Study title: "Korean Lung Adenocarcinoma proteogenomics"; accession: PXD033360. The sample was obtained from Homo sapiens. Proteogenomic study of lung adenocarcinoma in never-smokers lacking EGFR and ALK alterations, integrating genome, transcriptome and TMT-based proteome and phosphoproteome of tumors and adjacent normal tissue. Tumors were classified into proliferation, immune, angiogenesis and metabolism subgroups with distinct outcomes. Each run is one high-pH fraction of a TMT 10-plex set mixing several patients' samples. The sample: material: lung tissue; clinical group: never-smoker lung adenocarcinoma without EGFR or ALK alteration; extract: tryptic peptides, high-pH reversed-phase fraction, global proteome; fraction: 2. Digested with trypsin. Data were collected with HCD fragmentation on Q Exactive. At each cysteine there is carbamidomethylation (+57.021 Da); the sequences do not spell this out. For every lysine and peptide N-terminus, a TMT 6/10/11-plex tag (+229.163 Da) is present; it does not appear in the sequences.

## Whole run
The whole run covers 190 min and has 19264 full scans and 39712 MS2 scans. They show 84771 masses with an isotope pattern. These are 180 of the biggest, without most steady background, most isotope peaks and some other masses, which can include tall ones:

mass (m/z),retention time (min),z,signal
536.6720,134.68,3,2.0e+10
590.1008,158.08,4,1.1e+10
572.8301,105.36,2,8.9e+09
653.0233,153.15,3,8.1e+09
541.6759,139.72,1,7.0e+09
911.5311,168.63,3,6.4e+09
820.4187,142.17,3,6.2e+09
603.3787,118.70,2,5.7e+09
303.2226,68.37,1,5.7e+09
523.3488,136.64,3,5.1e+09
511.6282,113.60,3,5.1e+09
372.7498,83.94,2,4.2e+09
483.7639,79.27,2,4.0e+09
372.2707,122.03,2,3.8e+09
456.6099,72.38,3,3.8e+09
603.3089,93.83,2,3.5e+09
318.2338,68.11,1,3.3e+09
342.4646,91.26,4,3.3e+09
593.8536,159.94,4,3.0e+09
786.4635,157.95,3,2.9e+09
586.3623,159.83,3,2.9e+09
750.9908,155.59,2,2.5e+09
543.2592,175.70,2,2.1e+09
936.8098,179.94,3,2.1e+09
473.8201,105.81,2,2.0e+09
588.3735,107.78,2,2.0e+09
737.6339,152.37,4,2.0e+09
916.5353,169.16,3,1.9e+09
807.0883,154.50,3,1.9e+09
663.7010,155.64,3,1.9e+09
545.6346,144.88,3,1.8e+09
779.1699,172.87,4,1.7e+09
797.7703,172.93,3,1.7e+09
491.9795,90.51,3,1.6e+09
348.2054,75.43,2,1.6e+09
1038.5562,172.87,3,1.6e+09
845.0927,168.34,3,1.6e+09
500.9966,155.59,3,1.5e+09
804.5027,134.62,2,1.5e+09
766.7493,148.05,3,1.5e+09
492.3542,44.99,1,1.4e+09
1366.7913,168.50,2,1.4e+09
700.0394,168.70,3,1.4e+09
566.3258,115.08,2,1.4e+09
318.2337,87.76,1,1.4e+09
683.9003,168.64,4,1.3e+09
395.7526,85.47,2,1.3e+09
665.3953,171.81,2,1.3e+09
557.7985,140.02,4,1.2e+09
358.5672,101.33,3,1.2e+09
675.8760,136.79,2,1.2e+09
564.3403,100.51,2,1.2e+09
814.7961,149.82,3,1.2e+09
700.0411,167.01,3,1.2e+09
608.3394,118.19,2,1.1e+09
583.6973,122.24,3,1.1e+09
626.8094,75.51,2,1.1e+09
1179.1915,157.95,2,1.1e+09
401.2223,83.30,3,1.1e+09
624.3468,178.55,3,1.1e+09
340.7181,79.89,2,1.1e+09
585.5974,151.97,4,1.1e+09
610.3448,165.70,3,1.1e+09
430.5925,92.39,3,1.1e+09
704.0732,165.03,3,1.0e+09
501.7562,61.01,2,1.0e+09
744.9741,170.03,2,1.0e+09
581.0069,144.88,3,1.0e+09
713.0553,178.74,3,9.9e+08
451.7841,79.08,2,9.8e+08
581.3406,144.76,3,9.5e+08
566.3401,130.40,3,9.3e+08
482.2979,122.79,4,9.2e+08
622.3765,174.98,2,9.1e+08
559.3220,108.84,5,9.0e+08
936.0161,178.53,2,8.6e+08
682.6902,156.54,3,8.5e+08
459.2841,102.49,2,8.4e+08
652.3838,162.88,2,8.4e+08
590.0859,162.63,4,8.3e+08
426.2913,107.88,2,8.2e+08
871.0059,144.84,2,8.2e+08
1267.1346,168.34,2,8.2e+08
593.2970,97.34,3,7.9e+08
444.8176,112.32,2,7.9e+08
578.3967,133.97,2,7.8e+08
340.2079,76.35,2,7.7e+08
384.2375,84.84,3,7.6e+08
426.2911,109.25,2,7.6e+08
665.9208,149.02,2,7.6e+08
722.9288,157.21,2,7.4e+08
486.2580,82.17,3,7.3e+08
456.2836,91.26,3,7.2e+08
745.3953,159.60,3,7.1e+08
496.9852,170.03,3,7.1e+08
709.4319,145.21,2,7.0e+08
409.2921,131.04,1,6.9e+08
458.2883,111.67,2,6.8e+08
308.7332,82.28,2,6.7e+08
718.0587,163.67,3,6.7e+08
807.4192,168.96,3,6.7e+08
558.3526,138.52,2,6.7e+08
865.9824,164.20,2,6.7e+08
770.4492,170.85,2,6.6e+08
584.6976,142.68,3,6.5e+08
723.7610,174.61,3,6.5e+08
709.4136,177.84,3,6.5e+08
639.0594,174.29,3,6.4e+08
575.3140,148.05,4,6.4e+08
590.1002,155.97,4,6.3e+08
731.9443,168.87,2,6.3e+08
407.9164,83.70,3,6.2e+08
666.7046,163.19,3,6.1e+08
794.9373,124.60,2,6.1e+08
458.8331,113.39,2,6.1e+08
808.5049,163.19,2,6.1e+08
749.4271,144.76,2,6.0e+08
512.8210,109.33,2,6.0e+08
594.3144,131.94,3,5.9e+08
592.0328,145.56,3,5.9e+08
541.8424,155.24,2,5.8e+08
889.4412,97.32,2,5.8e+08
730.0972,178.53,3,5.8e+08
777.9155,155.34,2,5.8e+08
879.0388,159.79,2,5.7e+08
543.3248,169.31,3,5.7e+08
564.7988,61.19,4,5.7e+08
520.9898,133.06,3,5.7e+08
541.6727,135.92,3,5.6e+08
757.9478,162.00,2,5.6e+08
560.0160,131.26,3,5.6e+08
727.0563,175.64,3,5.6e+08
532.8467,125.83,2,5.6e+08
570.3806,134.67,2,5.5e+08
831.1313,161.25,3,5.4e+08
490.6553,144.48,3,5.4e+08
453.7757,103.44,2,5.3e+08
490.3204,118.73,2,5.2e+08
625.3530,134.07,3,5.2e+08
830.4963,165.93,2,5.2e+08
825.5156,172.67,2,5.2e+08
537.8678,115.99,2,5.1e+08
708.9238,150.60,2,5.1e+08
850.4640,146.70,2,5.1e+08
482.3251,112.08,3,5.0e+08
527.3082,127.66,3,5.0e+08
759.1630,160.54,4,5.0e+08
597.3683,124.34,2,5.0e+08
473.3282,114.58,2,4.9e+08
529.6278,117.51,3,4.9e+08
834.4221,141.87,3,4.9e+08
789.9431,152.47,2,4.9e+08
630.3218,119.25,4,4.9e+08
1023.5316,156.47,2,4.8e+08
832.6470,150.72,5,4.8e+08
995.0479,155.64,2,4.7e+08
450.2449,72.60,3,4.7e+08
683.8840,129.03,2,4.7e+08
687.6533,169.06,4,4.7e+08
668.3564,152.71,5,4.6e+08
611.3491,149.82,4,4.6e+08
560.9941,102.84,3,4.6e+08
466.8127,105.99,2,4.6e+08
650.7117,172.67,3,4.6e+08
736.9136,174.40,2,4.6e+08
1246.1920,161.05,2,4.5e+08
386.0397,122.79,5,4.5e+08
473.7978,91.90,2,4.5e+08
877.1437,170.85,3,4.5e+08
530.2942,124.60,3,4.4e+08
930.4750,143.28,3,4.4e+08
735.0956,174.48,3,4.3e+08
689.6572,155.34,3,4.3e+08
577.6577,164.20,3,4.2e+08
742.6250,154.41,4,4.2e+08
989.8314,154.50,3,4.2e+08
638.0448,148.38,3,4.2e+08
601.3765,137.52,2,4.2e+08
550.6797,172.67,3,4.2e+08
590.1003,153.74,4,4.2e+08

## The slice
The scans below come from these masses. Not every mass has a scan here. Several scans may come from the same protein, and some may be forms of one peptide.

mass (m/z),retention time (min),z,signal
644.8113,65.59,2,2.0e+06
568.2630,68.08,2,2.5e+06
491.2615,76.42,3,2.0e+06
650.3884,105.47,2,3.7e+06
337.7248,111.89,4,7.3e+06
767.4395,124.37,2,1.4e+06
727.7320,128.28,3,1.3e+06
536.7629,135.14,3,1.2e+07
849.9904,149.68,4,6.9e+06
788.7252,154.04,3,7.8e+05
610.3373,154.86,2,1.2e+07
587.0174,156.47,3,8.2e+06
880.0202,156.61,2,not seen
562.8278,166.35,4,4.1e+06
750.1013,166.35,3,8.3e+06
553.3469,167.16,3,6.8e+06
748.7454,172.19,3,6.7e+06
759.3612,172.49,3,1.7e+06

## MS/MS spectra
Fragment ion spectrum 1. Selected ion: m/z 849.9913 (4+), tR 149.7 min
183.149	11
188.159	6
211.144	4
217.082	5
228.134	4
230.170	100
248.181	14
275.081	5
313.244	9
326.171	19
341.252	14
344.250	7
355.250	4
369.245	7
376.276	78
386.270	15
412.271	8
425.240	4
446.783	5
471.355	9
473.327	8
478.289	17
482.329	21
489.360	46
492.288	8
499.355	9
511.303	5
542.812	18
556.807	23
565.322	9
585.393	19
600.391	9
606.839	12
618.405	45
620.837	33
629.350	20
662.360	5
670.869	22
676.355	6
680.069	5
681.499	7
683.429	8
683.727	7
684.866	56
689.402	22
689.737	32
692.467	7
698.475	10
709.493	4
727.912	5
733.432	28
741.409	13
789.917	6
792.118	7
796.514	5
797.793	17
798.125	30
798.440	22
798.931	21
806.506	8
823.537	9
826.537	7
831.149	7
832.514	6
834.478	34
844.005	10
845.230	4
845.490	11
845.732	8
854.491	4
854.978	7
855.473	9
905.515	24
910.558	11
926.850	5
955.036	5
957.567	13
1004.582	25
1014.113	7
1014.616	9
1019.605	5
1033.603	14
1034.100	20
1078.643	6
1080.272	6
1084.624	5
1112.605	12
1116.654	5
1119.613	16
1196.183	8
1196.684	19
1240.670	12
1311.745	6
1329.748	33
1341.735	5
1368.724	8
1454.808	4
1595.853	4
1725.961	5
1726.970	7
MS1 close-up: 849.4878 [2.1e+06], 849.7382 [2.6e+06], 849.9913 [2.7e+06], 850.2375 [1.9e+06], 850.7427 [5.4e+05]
Best match: RIPINCEQQINLKPIDVATDEIK as its M+2 isotope (confidence 0.99)
Source protein: Dedicator of cytokinesis protein 11 (DOCK11, Q5JSL3)
Peak annotations:
183.149 → int. IP-CO
211.144 → int. IP
217.082 → int. TD
228.134 → int. IN
230.170 → tag ion
275.081 → int. NC
326.171 → int. PID
355.250 → b4++
376.276 → y1
386.270 → b1
412.271 → b5++
425.240 → int. PIDV
482.329 → b2-NH3
489.360 → y2
492.288 → b6++
499.355 → b2
556.807 → b7++
585.393 → int. NLK
600.391 → y3-H2O
618.405 → y3
620.837 → b8++
676.355 → b9-NH3++
681.499 → a4
683.429 → int. KPID
684.866 → b9++
689.402 → b13+++
689.737 → b13+++ iso1
692.467 → b4-NH3
698.475 → int. INLK
709.493 → b4
733.432 → y4
741.409 → b10++
789.917 → b11-NH3++
797.793 → b16+++
798.125 → b16+++ iso1
806.506 → b5-NH3
823.537 → b5
834.478 → y5
844.005 → y11++
845.230 → precursor-NH3++++
854.491 → b18+++
854.978 → b12++
855.473 → b12++ iso1
905.515 → y6
957.567 → y13++
1004.582 → y7
1014.113 → y14++
1014.616 → y14++ iso1
1033.603 → b13++
1034.100 → b13++ iso1
1112.605 → b7
1119.613 → y8
1196.183 → b16++
1196.684 → b16++ iso1
1240.670 → b8
1311.745 → y10-H2O
1329.748 → y10
1368.724 → b9
1595.853 → b11

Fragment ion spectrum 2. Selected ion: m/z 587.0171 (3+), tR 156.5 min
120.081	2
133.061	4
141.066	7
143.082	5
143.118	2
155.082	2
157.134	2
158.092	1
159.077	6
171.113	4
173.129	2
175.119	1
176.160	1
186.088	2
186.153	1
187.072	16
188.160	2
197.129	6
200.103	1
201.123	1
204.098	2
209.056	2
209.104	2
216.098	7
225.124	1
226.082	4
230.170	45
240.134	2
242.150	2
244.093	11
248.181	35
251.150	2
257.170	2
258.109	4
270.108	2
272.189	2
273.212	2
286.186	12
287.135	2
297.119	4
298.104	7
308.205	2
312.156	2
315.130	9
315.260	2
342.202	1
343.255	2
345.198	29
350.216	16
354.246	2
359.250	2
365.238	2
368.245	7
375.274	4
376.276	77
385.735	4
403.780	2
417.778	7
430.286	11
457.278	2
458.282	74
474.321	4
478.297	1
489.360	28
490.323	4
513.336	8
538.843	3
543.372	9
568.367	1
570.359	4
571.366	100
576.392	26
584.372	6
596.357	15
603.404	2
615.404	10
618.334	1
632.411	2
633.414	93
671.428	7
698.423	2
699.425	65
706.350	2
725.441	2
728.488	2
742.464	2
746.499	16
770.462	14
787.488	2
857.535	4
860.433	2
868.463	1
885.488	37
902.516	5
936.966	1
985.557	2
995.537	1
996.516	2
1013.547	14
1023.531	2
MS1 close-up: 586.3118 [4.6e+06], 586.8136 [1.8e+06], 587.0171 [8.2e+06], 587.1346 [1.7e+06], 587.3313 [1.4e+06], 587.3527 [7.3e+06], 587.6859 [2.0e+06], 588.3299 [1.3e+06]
Best match: DLLQADQLGSLK (confidence 0.99)
Source protein: Nuclear pore complex protein Nup133 (NUP133, Q8WUM0)
Peak annotations:
143.118 → int. LG-CO
159.077 → int. AD-CO
171.113 → int. LG
173.129 → int. SL-CO
187.072 → int. AD
200.103 → int. QA
201.123 → int. SL
216.098 → int. DQ-CO
230.170 → tag ion
242.150 → int. LQ
244.093 → int. DQ
308.205 → y4-H2O++
315.130 → int. QAD
345.198 → b1
359.250 → y1-NH3
365.238 → y5-NH3++
376.276 → y1
430.286 → a2
458.282 → b2
489.360 → y2
543.372 → a3
571.366 → b3
576.392 → y3
615.404 → y4-H2O
633.414 → y4
671.428 → a4
699.425 → b4
728.488 → y5-H2O
742.464 → a5
746.499 → y5
770.462 → b5
857.535 → y6-NH3
868.463 → b6-NH3
885.488 → b6
985.557 → a7
995.537 → b7-H2O
996.516 → b7-NH3
1013.547 → b7

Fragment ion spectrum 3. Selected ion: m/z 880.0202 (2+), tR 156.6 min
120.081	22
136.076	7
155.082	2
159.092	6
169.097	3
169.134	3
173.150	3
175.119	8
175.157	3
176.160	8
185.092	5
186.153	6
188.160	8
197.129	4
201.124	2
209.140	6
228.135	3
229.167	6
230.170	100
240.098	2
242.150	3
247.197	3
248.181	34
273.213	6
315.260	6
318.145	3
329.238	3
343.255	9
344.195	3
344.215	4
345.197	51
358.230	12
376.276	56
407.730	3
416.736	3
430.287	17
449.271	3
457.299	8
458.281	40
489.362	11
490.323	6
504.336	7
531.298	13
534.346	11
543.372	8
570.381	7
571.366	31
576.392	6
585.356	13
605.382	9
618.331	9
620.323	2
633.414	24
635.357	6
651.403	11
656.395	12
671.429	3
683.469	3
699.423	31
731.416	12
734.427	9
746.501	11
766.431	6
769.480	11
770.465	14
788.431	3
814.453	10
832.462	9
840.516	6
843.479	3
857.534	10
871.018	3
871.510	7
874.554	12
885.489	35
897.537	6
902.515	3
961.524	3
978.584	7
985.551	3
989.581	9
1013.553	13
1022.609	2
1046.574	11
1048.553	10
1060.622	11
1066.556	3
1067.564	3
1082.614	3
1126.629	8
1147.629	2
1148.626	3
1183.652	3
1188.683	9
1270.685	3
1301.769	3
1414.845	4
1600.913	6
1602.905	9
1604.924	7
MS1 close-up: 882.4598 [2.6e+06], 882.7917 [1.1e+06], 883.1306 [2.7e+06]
The same neutral mass as scan 2, at another charge and at about the same time. Shared peaks include scan 2's b5, b6, b7, y1, y2, y3, y4 and y5.
Best match: DLLQADQLGSLK (confidence 0.99)
Source protein: Nuclear pore complex protein Nup133 (NUP133, Q8WUM0)
Peak annotations:
201.124 → int. SL
230.170 → tag ion
242.150 → int. LQ
345.197 → b1
376.276 → y1
430.287 → a2
458.281 → b2
489.362 → y2
543.372 → a3
571.366 → b3
576.392 → y3
633.414 → y4
671.429 → a4
699.423 → b4
746.501 → y5
770.465 → b5
857.534 → y6-NH3
871.018 → precursor-H2O++
871.510 → precursor-NH3++
874.554 → y6
885.489 → b6
985.551 → a7
989.581 → y7
1013.553 → b7
1060.622 → y8
1126.629 → b8
1183.652 → b9
1188.683 → y9
1270.685 → b10
1301.769 → y10
1414.845 → y11

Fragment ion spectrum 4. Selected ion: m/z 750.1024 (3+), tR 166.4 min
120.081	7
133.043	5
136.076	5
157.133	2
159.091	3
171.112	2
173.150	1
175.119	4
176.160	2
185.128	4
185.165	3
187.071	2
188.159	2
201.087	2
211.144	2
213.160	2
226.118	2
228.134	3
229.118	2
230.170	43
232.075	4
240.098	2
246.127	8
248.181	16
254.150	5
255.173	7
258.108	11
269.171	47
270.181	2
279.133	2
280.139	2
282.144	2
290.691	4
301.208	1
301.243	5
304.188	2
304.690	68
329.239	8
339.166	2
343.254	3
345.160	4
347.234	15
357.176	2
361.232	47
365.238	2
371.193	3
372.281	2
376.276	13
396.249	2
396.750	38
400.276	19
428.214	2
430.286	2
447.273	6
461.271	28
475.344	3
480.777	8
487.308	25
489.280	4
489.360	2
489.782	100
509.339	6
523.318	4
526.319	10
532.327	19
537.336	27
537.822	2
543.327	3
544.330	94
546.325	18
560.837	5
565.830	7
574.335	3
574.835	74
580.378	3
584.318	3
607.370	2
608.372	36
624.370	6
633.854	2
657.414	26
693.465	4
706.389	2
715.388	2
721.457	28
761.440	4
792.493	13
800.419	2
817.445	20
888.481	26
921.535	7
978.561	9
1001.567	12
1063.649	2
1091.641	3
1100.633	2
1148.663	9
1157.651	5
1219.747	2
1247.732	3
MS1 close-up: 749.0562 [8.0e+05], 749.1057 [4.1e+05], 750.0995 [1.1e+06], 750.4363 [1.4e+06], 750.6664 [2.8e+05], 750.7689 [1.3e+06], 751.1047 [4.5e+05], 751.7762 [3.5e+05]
Best match: VAHALAEGLGVIACIGE(-h2o)K (confidence 0.90)
Source protein: Triosephosphate isomerase (TPI1, P60174)
Peak annotations:
133.043 → imm. C(cam)
157.133 → int. AL-CO
171.112 → int. GL
185.128 → int. AL
185.165 → int. VI-CO
187.071 → int. EG
201.087 → int. AE
213.160 → int. VI
228.134 → int. GLG
230.170 → tag ion
232.075 → int. AC
240.098 → int. AEG-H2O
258.108 → int. AEG
269.171 → b3++
270.181 → int. LGV
280.139 → int. AHA
282.144 → int. IGE(-h2o)
301.243 → a1
304.690 → b4++
329.239 → b1
345.160 → int. IAC
357.176 → int. EGLG
361.232 → b5++
371.193 → int. LAEG
372.281 → a2
376.276 → y1
396.750 → b6++
400.276 → b2
461.271 → b7++
480.777 → b8-H2O++
487.308 → y2
489.782 → b8++
509.339 → a3
526.319 → y3-H2O
537.336 → b3
544.330 → y3
546.325 → b9++
565.830 → b10-H2O++
574.835 → b10++
580.378 → a4
608.372 → b4
624.370 → b11++
657.414 → y4
693.465 → a5
721.457 → b5
792.493 → b6
800.419 → y5-NH3
817.445 → y5
888.481 → y6
921.535 → b7
978.561 → b8
1001.567 → y7
1063.649 → a9
1091.641 → b9
1100.633 → y8
1148.663 → b10
1157.651 → y9
1247.732 → b11

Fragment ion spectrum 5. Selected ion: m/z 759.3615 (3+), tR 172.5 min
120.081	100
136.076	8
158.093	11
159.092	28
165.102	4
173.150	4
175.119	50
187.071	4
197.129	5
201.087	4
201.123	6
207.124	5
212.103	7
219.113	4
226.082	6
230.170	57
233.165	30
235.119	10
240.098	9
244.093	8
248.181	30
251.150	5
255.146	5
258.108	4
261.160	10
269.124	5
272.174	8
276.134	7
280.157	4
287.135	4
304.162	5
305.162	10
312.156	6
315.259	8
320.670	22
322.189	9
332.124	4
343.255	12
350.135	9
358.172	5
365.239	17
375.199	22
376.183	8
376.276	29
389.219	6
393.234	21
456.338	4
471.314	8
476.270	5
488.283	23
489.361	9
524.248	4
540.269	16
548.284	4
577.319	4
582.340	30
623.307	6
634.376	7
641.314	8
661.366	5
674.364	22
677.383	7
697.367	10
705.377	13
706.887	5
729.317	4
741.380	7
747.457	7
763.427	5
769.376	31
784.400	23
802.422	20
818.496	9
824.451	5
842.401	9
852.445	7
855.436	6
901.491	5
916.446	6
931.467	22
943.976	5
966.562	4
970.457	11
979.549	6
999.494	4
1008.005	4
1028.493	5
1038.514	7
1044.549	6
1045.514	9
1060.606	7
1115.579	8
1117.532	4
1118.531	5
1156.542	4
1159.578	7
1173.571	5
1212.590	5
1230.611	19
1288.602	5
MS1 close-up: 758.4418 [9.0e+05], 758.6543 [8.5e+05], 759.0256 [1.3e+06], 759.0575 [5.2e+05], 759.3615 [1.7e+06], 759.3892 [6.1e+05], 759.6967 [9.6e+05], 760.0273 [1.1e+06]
Best match: YM(ox)TQFADQNFSDFLFR as its M+1 isotope (confidence 0.99)
Source protein: Nuclear pore complex protein Nup133 (NUP133, Q8WUM0)
Peak annotations:
120.081 → imm. F
136.076 → imm. Y
158.093 → y1-NH3
175.119 → y1
230.170 → tag ion
305.162 → y2-NH3
322.189 → y2
332.124 → int. FSD-H2O
350.135 → int. FSD
365.239 → a1
393.234 → b1
476.270 → b2-CH4SO
540.269 → b2
577.319 → b3-CH4SO
582.340 → y4
623.307 → b3-H2O
641.314 → b3
697.367 → y5
705.377 → b4-CH4SO
741.380 → a4
769.376 → b4
784.400 → y6
852.445 → b5-CH4SO
916.446 → b5
931.467 → y7
970.457 → b6-NH3
1028.493 → y8-NH3
1038.514 → b7-CH4SO
1045.514 → y8
1156.542 → y9-NH3
1173.571 → y9
1288.602 → y10

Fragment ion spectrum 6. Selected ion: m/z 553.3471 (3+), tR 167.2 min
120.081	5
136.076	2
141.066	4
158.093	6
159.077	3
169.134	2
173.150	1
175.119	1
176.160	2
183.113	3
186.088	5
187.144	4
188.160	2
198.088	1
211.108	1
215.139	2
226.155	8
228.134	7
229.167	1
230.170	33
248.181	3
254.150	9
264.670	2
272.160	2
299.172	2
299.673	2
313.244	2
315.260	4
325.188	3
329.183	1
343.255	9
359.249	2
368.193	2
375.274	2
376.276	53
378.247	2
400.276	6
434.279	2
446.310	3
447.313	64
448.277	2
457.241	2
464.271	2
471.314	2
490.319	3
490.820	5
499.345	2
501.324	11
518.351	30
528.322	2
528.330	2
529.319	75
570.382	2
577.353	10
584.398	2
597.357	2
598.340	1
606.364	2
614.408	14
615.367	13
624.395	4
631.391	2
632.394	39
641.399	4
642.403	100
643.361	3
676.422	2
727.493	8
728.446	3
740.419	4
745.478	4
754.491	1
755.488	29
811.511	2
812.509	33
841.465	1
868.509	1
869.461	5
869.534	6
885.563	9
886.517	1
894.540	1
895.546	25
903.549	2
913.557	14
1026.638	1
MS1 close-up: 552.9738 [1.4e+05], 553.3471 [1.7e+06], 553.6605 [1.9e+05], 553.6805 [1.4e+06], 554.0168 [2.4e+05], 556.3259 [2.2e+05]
Best match: LGELIGTLNAAK (confidence 0.99)
Source protein: Triosephosphate isomerase (TPI1, P60174)
Peak annotations:
141.066 → int. GT-H2O
158.093 → int. NA-CO
159.077 → int. GT
186.088 → int. NA
187.144 → int. TL-CO
215.139 → int. TL
228.134 → int. LN
230.170 → tag ion
254.150 → int. IGT-H2O
272.160 → int. IGT
299.172 → int. LNA
315.260 → a1
329.183 → int. TLN
343.255 → b1
359.249 → y1-NH3
376.276 → y1
400.276 → b2
447.313 → y2
501.324 → a3
518.351 → y3
529.319 → b3
614.408 → a4
615.367 → y4-NH3
624.395 → b4-H2O
632.394 → y4
642.403 → b4
727.493 → a5
728.446 → y5-NH3
745.478 → y5
755.488 → b5
812.509 → b6
885.563 → a7
886.517 → y7-NH3
895.546 → b7-H2O
903.549 → y7
913.557 → b7
1026.638 → b8

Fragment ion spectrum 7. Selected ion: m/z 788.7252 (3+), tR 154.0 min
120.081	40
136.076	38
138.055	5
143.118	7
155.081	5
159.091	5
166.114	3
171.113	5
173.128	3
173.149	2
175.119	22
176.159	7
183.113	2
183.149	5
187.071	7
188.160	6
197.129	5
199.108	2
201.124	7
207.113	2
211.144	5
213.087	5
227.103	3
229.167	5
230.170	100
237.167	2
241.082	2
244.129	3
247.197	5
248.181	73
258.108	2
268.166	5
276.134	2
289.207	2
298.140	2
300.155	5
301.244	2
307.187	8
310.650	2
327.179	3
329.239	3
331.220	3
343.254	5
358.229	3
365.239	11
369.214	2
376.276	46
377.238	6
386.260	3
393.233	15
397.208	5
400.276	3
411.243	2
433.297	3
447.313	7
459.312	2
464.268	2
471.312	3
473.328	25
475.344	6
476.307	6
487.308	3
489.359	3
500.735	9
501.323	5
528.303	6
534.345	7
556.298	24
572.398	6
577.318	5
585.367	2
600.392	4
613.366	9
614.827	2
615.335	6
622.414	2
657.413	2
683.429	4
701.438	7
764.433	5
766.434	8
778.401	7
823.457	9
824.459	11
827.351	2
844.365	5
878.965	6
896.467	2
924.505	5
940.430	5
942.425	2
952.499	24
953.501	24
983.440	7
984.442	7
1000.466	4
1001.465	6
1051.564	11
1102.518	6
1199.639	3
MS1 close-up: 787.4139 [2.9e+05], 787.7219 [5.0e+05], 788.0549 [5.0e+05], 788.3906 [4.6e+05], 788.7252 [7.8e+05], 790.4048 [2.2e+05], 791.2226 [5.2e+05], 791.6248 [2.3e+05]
Best match: no reliable match

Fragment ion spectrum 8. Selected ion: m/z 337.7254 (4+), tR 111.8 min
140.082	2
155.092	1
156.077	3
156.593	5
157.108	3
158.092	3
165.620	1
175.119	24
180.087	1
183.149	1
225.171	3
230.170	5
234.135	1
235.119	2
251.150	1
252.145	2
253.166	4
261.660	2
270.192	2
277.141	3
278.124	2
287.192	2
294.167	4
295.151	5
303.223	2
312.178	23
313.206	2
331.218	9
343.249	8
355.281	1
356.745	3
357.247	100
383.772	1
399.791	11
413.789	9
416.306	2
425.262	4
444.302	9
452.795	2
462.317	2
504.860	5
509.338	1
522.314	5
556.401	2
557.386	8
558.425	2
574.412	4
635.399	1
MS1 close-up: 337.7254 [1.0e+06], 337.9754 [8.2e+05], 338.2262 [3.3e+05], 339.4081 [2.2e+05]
Best match: TLIRIPLHR (confidence 0.99)
Source protein: Napsin-A (NAPSA, O96009)
Peak annotations:
156.593 → y2++
157.108 → y1-H2O
158.092 → y1-NH3
175.119 → y1
230.170 → tag ion
251.150 → int. LH
261.660 → y4++
270.192 → int. IR
294.167 → y2-H2O
295.151 → y2-NH3
303.223 → a1
312.178 → y2
331.218 → b1
357.247 → b4++
413.789 → b5++
416.306 → a2
425.262 → y3
444.302 → b2
452.795 → y7++
462.317 → b6++
509.338 → y8++
522.314 → y4
557.386 → b3
635.399 → y5

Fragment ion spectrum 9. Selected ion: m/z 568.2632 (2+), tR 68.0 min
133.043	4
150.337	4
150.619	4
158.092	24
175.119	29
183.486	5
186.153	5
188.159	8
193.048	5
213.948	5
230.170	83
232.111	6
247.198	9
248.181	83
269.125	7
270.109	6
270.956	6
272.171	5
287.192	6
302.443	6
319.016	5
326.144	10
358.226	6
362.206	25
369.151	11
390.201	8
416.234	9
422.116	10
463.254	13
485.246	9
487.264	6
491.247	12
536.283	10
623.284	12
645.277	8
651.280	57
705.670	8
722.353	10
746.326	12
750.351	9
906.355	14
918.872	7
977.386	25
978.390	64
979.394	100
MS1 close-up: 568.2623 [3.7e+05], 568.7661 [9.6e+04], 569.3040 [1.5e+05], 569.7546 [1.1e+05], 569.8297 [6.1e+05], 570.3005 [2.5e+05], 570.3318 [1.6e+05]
Best match: unassigned

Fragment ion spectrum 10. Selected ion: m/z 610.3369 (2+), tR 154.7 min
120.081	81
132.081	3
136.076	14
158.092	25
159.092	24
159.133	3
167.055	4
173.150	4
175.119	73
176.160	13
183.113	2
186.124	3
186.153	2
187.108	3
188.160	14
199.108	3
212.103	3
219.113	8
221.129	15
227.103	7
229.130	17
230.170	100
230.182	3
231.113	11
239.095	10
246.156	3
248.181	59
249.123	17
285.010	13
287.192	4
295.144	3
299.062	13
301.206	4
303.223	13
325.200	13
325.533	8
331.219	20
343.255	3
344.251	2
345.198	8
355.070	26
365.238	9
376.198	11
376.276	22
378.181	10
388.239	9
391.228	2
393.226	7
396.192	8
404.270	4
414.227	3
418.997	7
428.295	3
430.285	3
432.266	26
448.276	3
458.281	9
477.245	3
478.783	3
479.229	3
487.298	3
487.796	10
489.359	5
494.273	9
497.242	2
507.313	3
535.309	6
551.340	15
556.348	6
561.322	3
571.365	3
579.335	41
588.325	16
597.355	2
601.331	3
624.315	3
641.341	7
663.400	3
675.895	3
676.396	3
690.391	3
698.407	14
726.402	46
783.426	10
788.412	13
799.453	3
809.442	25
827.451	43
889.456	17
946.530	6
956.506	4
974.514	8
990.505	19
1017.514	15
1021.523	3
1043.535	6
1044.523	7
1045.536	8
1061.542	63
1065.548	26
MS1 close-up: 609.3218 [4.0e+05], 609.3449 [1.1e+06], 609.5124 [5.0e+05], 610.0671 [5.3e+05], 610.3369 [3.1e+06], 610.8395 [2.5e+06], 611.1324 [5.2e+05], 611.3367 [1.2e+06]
Best match: TTFFTFAR (confidence 0.99)
Source protein: Protein S100-A13 (S100A13, Q99584)
Peak annotations:
120.081 → imm. F
158.092 → y1-NH3
175.119 → y1
219.113 → int. FA
221.129 → int. TF-CO
229.130 → y2-NH3
230.170 → tag ion
231.113 → int. TF-H2O
246.156 → y2
249.123 → int. TF
295.144 → int. FF
303.223 → a1
331.219 → b1
376.198 → y3-NH3
378.181 → int. TFF-H2O
393.226 → y3
396.192 → int. TFF
404.270 → a2
432.266 → b2
477.245 → y4-NH3
494.273 → y4
497.242 → int. TFFT
551.340 → a3
561.322 → b3-H2O
579.335 → b3
601.331 → precursor-H2O++
624.315 → y5-NH3
641.341 → y5
698.407 → a4
726.402 → b4
788.412 → y6
799.453 → a5
809.442 → b5-H2O
827.451 → b5
889.456 → y7
946.530 → a6
956.506 → b6-H2O
974.514 → b6

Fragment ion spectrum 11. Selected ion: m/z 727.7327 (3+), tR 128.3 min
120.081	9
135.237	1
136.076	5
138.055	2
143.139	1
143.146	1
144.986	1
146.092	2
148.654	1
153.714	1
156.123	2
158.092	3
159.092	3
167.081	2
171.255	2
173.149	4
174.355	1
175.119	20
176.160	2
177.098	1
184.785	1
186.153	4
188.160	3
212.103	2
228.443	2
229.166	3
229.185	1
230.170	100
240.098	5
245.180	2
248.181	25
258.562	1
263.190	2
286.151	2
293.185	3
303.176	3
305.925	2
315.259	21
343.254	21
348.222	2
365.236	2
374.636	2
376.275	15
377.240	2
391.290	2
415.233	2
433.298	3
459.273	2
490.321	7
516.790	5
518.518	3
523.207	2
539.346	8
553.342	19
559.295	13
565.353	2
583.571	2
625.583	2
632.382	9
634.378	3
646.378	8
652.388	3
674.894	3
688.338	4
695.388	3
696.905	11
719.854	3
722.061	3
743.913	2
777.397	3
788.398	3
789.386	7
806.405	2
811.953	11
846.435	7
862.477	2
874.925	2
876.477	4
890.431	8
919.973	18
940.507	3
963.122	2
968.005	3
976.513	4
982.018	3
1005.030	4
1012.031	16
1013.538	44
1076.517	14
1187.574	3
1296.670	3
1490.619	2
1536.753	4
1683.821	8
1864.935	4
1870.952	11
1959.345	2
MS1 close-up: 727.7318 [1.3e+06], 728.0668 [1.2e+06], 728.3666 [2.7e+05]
Best match: IFGSNKWTTEQQQR (confidence 0.99)
Source protein: ADP-ribosylation factor-like protein 6-interacting protein 1 (ARL6IP1, Q15041)
Peak annotations:
120.081 → imm. F
158.092 → y1-NH3
159.092 → imm. W
175.119 → y1
230.170 → tag ion
286.151 → y2-NH3
303.176 → y2
315.259 → a1
343.254 → b1
490.321 → b2
553.342 → b6++
559.295 → y4
634.378 → b4
646.378 → b7++
688.338 → y5
696.905 → b8++
722.061 → precursor-NH3+++
789.386 → y6
811.953 → b10++
846.435 → y12++
890.431 → y7
919.973 → y13++
1076.517 → y8

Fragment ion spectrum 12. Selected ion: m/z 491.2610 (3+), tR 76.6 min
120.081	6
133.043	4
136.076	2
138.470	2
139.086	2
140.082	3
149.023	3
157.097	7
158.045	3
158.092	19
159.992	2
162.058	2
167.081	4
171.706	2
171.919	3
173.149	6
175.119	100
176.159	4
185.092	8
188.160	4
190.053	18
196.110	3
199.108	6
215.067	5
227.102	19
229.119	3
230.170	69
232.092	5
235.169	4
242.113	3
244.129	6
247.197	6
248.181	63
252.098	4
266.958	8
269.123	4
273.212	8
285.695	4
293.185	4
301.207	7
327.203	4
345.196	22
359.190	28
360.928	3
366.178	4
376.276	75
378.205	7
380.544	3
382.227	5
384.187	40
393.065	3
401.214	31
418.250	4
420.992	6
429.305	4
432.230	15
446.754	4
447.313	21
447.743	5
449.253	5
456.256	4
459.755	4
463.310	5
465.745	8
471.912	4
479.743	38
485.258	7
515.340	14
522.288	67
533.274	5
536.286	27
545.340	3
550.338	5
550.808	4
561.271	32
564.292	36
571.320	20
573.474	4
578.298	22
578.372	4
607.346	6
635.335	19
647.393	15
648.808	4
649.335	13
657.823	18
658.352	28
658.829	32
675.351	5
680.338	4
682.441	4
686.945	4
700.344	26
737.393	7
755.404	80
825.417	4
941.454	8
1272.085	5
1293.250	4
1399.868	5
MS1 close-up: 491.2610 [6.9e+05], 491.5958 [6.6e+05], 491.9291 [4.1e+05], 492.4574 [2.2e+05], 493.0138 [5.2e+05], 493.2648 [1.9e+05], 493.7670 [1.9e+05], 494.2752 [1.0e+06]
Best match: DSERPSGIPER (confidence 0.99)
Source protein: Immunoglobulin lambda variable 3-16 (IGLV3-16, A0A075B6K0) (or a close relative)
Peak annotations:
157.097 → int. PS-CO
158.092 → y1-NH3
167.081 → int. PS-H2O
175.119 → y1
185.092 → int. PS
199.108 → int. PE-CO
227.102 → int. PE
230.170 → tag ion
242.113 → int. PSG
345.196 → b1
359.190 → b4++
378.205 → y7++
384.187 → y3-NH3
401.214 → y3
432.230 → b2
447.743 → y8-NH3++
456.256 → y8++
479.743 → b7++
485.258 → precursor-H2O+++
533.274 → a3
536.286 → b8++
561.271 → b3
564.292 → y10++
571.320 → y5
649.335 → b10++
658.352 → y6
700.344 → b4-NH3
737.393 → y7-H2O
755.404 → y7
941.454 → b7-NH3

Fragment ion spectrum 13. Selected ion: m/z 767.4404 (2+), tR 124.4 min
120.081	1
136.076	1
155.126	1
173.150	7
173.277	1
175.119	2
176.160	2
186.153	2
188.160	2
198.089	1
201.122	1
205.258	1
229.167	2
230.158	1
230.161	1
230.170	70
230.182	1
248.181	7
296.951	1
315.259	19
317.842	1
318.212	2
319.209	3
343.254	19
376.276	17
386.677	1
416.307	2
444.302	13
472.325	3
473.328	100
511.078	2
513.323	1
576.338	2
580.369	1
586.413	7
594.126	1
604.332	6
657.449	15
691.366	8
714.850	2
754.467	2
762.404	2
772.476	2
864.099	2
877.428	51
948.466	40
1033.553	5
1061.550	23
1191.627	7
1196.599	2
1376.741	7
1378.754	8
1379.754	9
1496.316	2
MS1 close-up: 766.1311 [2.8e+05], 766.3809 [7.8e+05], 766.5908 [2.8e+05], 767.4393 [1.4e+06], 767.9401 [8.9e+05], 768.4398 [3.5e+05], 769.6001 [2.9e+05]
Best match: ITCSGEALPK (confidence 0.99)
Source protein: Immunoglobulin lambda variable 3-16 (IGLV3-16, A0A075B6K0)
Peak annotations:
230.170 → tag ion
315.259 → a1
343.254 → b1
376.276 → y1
416.307 → a2
444.302 → b2
473.328 → y2
576.338 → a3
586.413 → y3
604.332 → b3
657.449 → y4
691.366 → b4
877.428 → b6
948.466 → b7
1033.553 → a8
1061.550 → b8
1191.627 → y9

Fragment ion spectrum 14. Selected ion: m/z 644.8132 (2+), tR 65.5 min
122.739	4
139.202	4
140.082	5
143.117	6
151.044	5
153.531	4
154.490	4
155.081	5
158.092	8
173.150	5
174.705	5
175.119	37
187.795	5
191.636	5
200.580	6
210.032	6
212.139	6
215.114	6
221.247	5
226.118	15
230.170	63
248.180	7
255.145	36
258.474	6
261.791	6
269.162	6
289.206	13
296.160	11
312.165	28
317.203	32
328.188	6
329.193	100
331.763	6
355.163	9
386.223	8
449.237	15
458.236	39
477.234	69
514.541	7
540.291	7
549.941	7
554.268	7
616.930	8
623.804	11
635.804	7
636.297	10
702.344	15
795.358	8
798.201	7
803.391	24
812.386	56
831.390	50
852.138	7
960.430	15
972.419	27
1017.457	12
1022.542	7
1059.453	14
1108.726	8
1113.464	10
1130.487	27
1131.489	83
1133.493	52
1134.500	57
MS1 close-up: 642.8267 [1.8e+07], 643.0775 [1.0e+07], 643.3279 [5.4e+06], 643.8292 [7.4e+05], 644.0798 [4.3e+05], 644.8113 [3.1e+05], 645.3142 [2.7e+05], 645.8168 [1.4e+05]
Best match: SCPQEEGPR (confidence 0.99)
Source protein: Smoothelin (SMTN, P53814)
Peak annotations:
155.081 → int. GP
158.092 → y1-NH3
175.119 → y1
226.118 → int. PQ
230.170 → tag ion
255.145 → y2-NH3
289.206 → a1
312.165 → y3-NH3
317.203 → b1
329.193 → y3
355.163 → int. PQE
449.237 → a2
458.236 → y4
477.234 → b2
635.804 → precursor-H2O++
636.297 → precursor-NH3++
702.344 → b4
795.358 → y7-NH3
803.391 → a5
812.386 → y7
831.390 → b5
960.430 → b6
972.419 → y8
1017.457 → b7

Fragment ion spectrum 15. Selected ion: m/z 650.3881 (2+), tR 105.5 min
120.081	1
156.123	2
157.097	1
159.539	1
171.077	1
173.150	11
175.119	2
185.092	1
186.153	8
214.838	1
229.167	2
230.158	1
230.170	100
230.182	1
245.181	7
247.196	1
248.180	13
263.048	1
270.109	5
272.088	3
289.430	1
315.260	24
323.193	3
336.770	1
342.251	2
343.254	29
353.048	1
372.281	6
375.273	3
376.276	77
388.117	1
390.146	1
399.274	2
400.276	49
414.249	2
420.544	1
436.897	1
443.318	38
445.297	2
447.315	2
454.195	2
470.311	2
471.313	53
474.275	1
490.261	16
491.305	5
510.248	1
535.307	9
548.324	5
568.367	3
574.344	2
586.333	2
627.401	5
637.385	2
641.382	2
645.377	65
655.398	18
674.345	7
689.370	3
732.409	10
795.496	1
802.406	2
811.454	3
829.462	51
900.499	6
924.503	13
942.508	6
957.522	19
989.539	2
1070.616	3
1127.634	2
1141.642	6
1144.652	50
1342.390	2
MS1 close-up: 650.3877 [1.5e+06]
Best match: LGAPSPGDK (confidence 0.99)
Source protein: Napsin-A (NAPSA, O96009)
Peak annotations:
157.097 → int. PS-CO
185.092 → int. PS
230.170 → tag ion
270.109 → int. PGD
315.260 → a1
323.193 → y4++
343.254 → b1
372.281 → a2
376.276 → y1
400.276 → b2
443.318 → a3
454.195 → int. PSPGD
471.313 → b3
474.275 → y2-NH3
491.305 → y2
548.324 → y3
568.367 → b4
627.401 → a5
637.385 → b5-H2O
641.382 → precursor-H2O++
645.377 → y4
655.398 → b5
732.409 → y5
811.454 → y6-H2O
829.462 → y6
900.499 → y7
924.503 → b8
957.522 → y8

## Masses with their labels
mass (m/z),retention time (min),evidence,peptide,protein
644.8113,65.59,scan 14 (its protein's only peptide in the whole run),SCPQEEGPR,SMTN (rests on one peptide)
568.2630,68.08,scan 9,no label,-
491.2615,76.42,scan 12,DSERPSGIPER,IGLV3-16 (or a close relative)
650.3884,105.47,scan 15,LGAPSPGDK,NAPSA
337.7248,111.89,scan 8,TLIRIPLHR,NAPSA
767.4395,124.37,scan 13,ITCSGEALPK,IGLV3-16
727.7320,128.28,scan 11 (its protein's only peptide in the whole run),IFGSNKWTTEQQQR,ARL6IP1 (rests on one peptide)
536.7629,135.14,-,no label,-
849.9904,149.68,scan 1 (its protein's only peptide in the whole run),RIPINCEQQINLKPIDVATDEIK as its M+2 isotope,DOCK11 (rests on one peptide)
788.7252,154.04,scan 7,no label,-
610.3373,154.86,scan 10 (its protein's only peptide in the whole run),TTFFTFAR,S100A13 (rests on one peptide)
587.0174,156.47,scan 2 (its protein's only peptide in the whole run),DLLQADQLGSLK,NUP133 (rests on one peptide)
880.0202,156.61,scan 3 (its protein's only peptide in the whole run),DLLQADQLGSLK,NUP133 (rests on one peptide)
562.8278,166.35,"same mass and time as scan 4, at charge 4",VAHALAEGLGVIACIGE(-h2o)K,TPI1
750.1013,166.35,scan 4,VAHALAEGLGVIACIGE(-h2o)K,TPI1
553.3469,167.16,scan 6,LGELIGTLNAAK,TPI1
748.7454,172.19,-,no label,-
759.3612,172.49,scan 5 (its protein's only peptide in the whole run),YM(ox)TQFADQNFSDFLFR as its M+1 isotope,NUP133 (rests on one peptide)

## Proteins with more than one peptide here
- Scans 2, 3 and 5: 2 peptides of Nuclear pore complex protein Nup133 (NUP133, Q8WUM0). These scans cover residues 888-903 and 1124-1135 of its 1156 residues.
- Scans 4 and 6: 2 peptides of Triosephosphate isomerase (TPI1, P60174). These scans cover residues 22-33 and 114-131 of its 249 residues.
- Scans 8 and 15: 2 peptides of Napsin-A (NAPSA, O96009). These scans cover residues 25-33 and 56-64 of its 420 residues.
- Scans 12 and 13: 2 peptides of Immunoglobulin lambda variable 3-16 (IGLV3-16, A0A075B6K0). These scans cover residues 39-48 and 69-79 of its 115 residues. 1 of the peptides could also come from a close relative.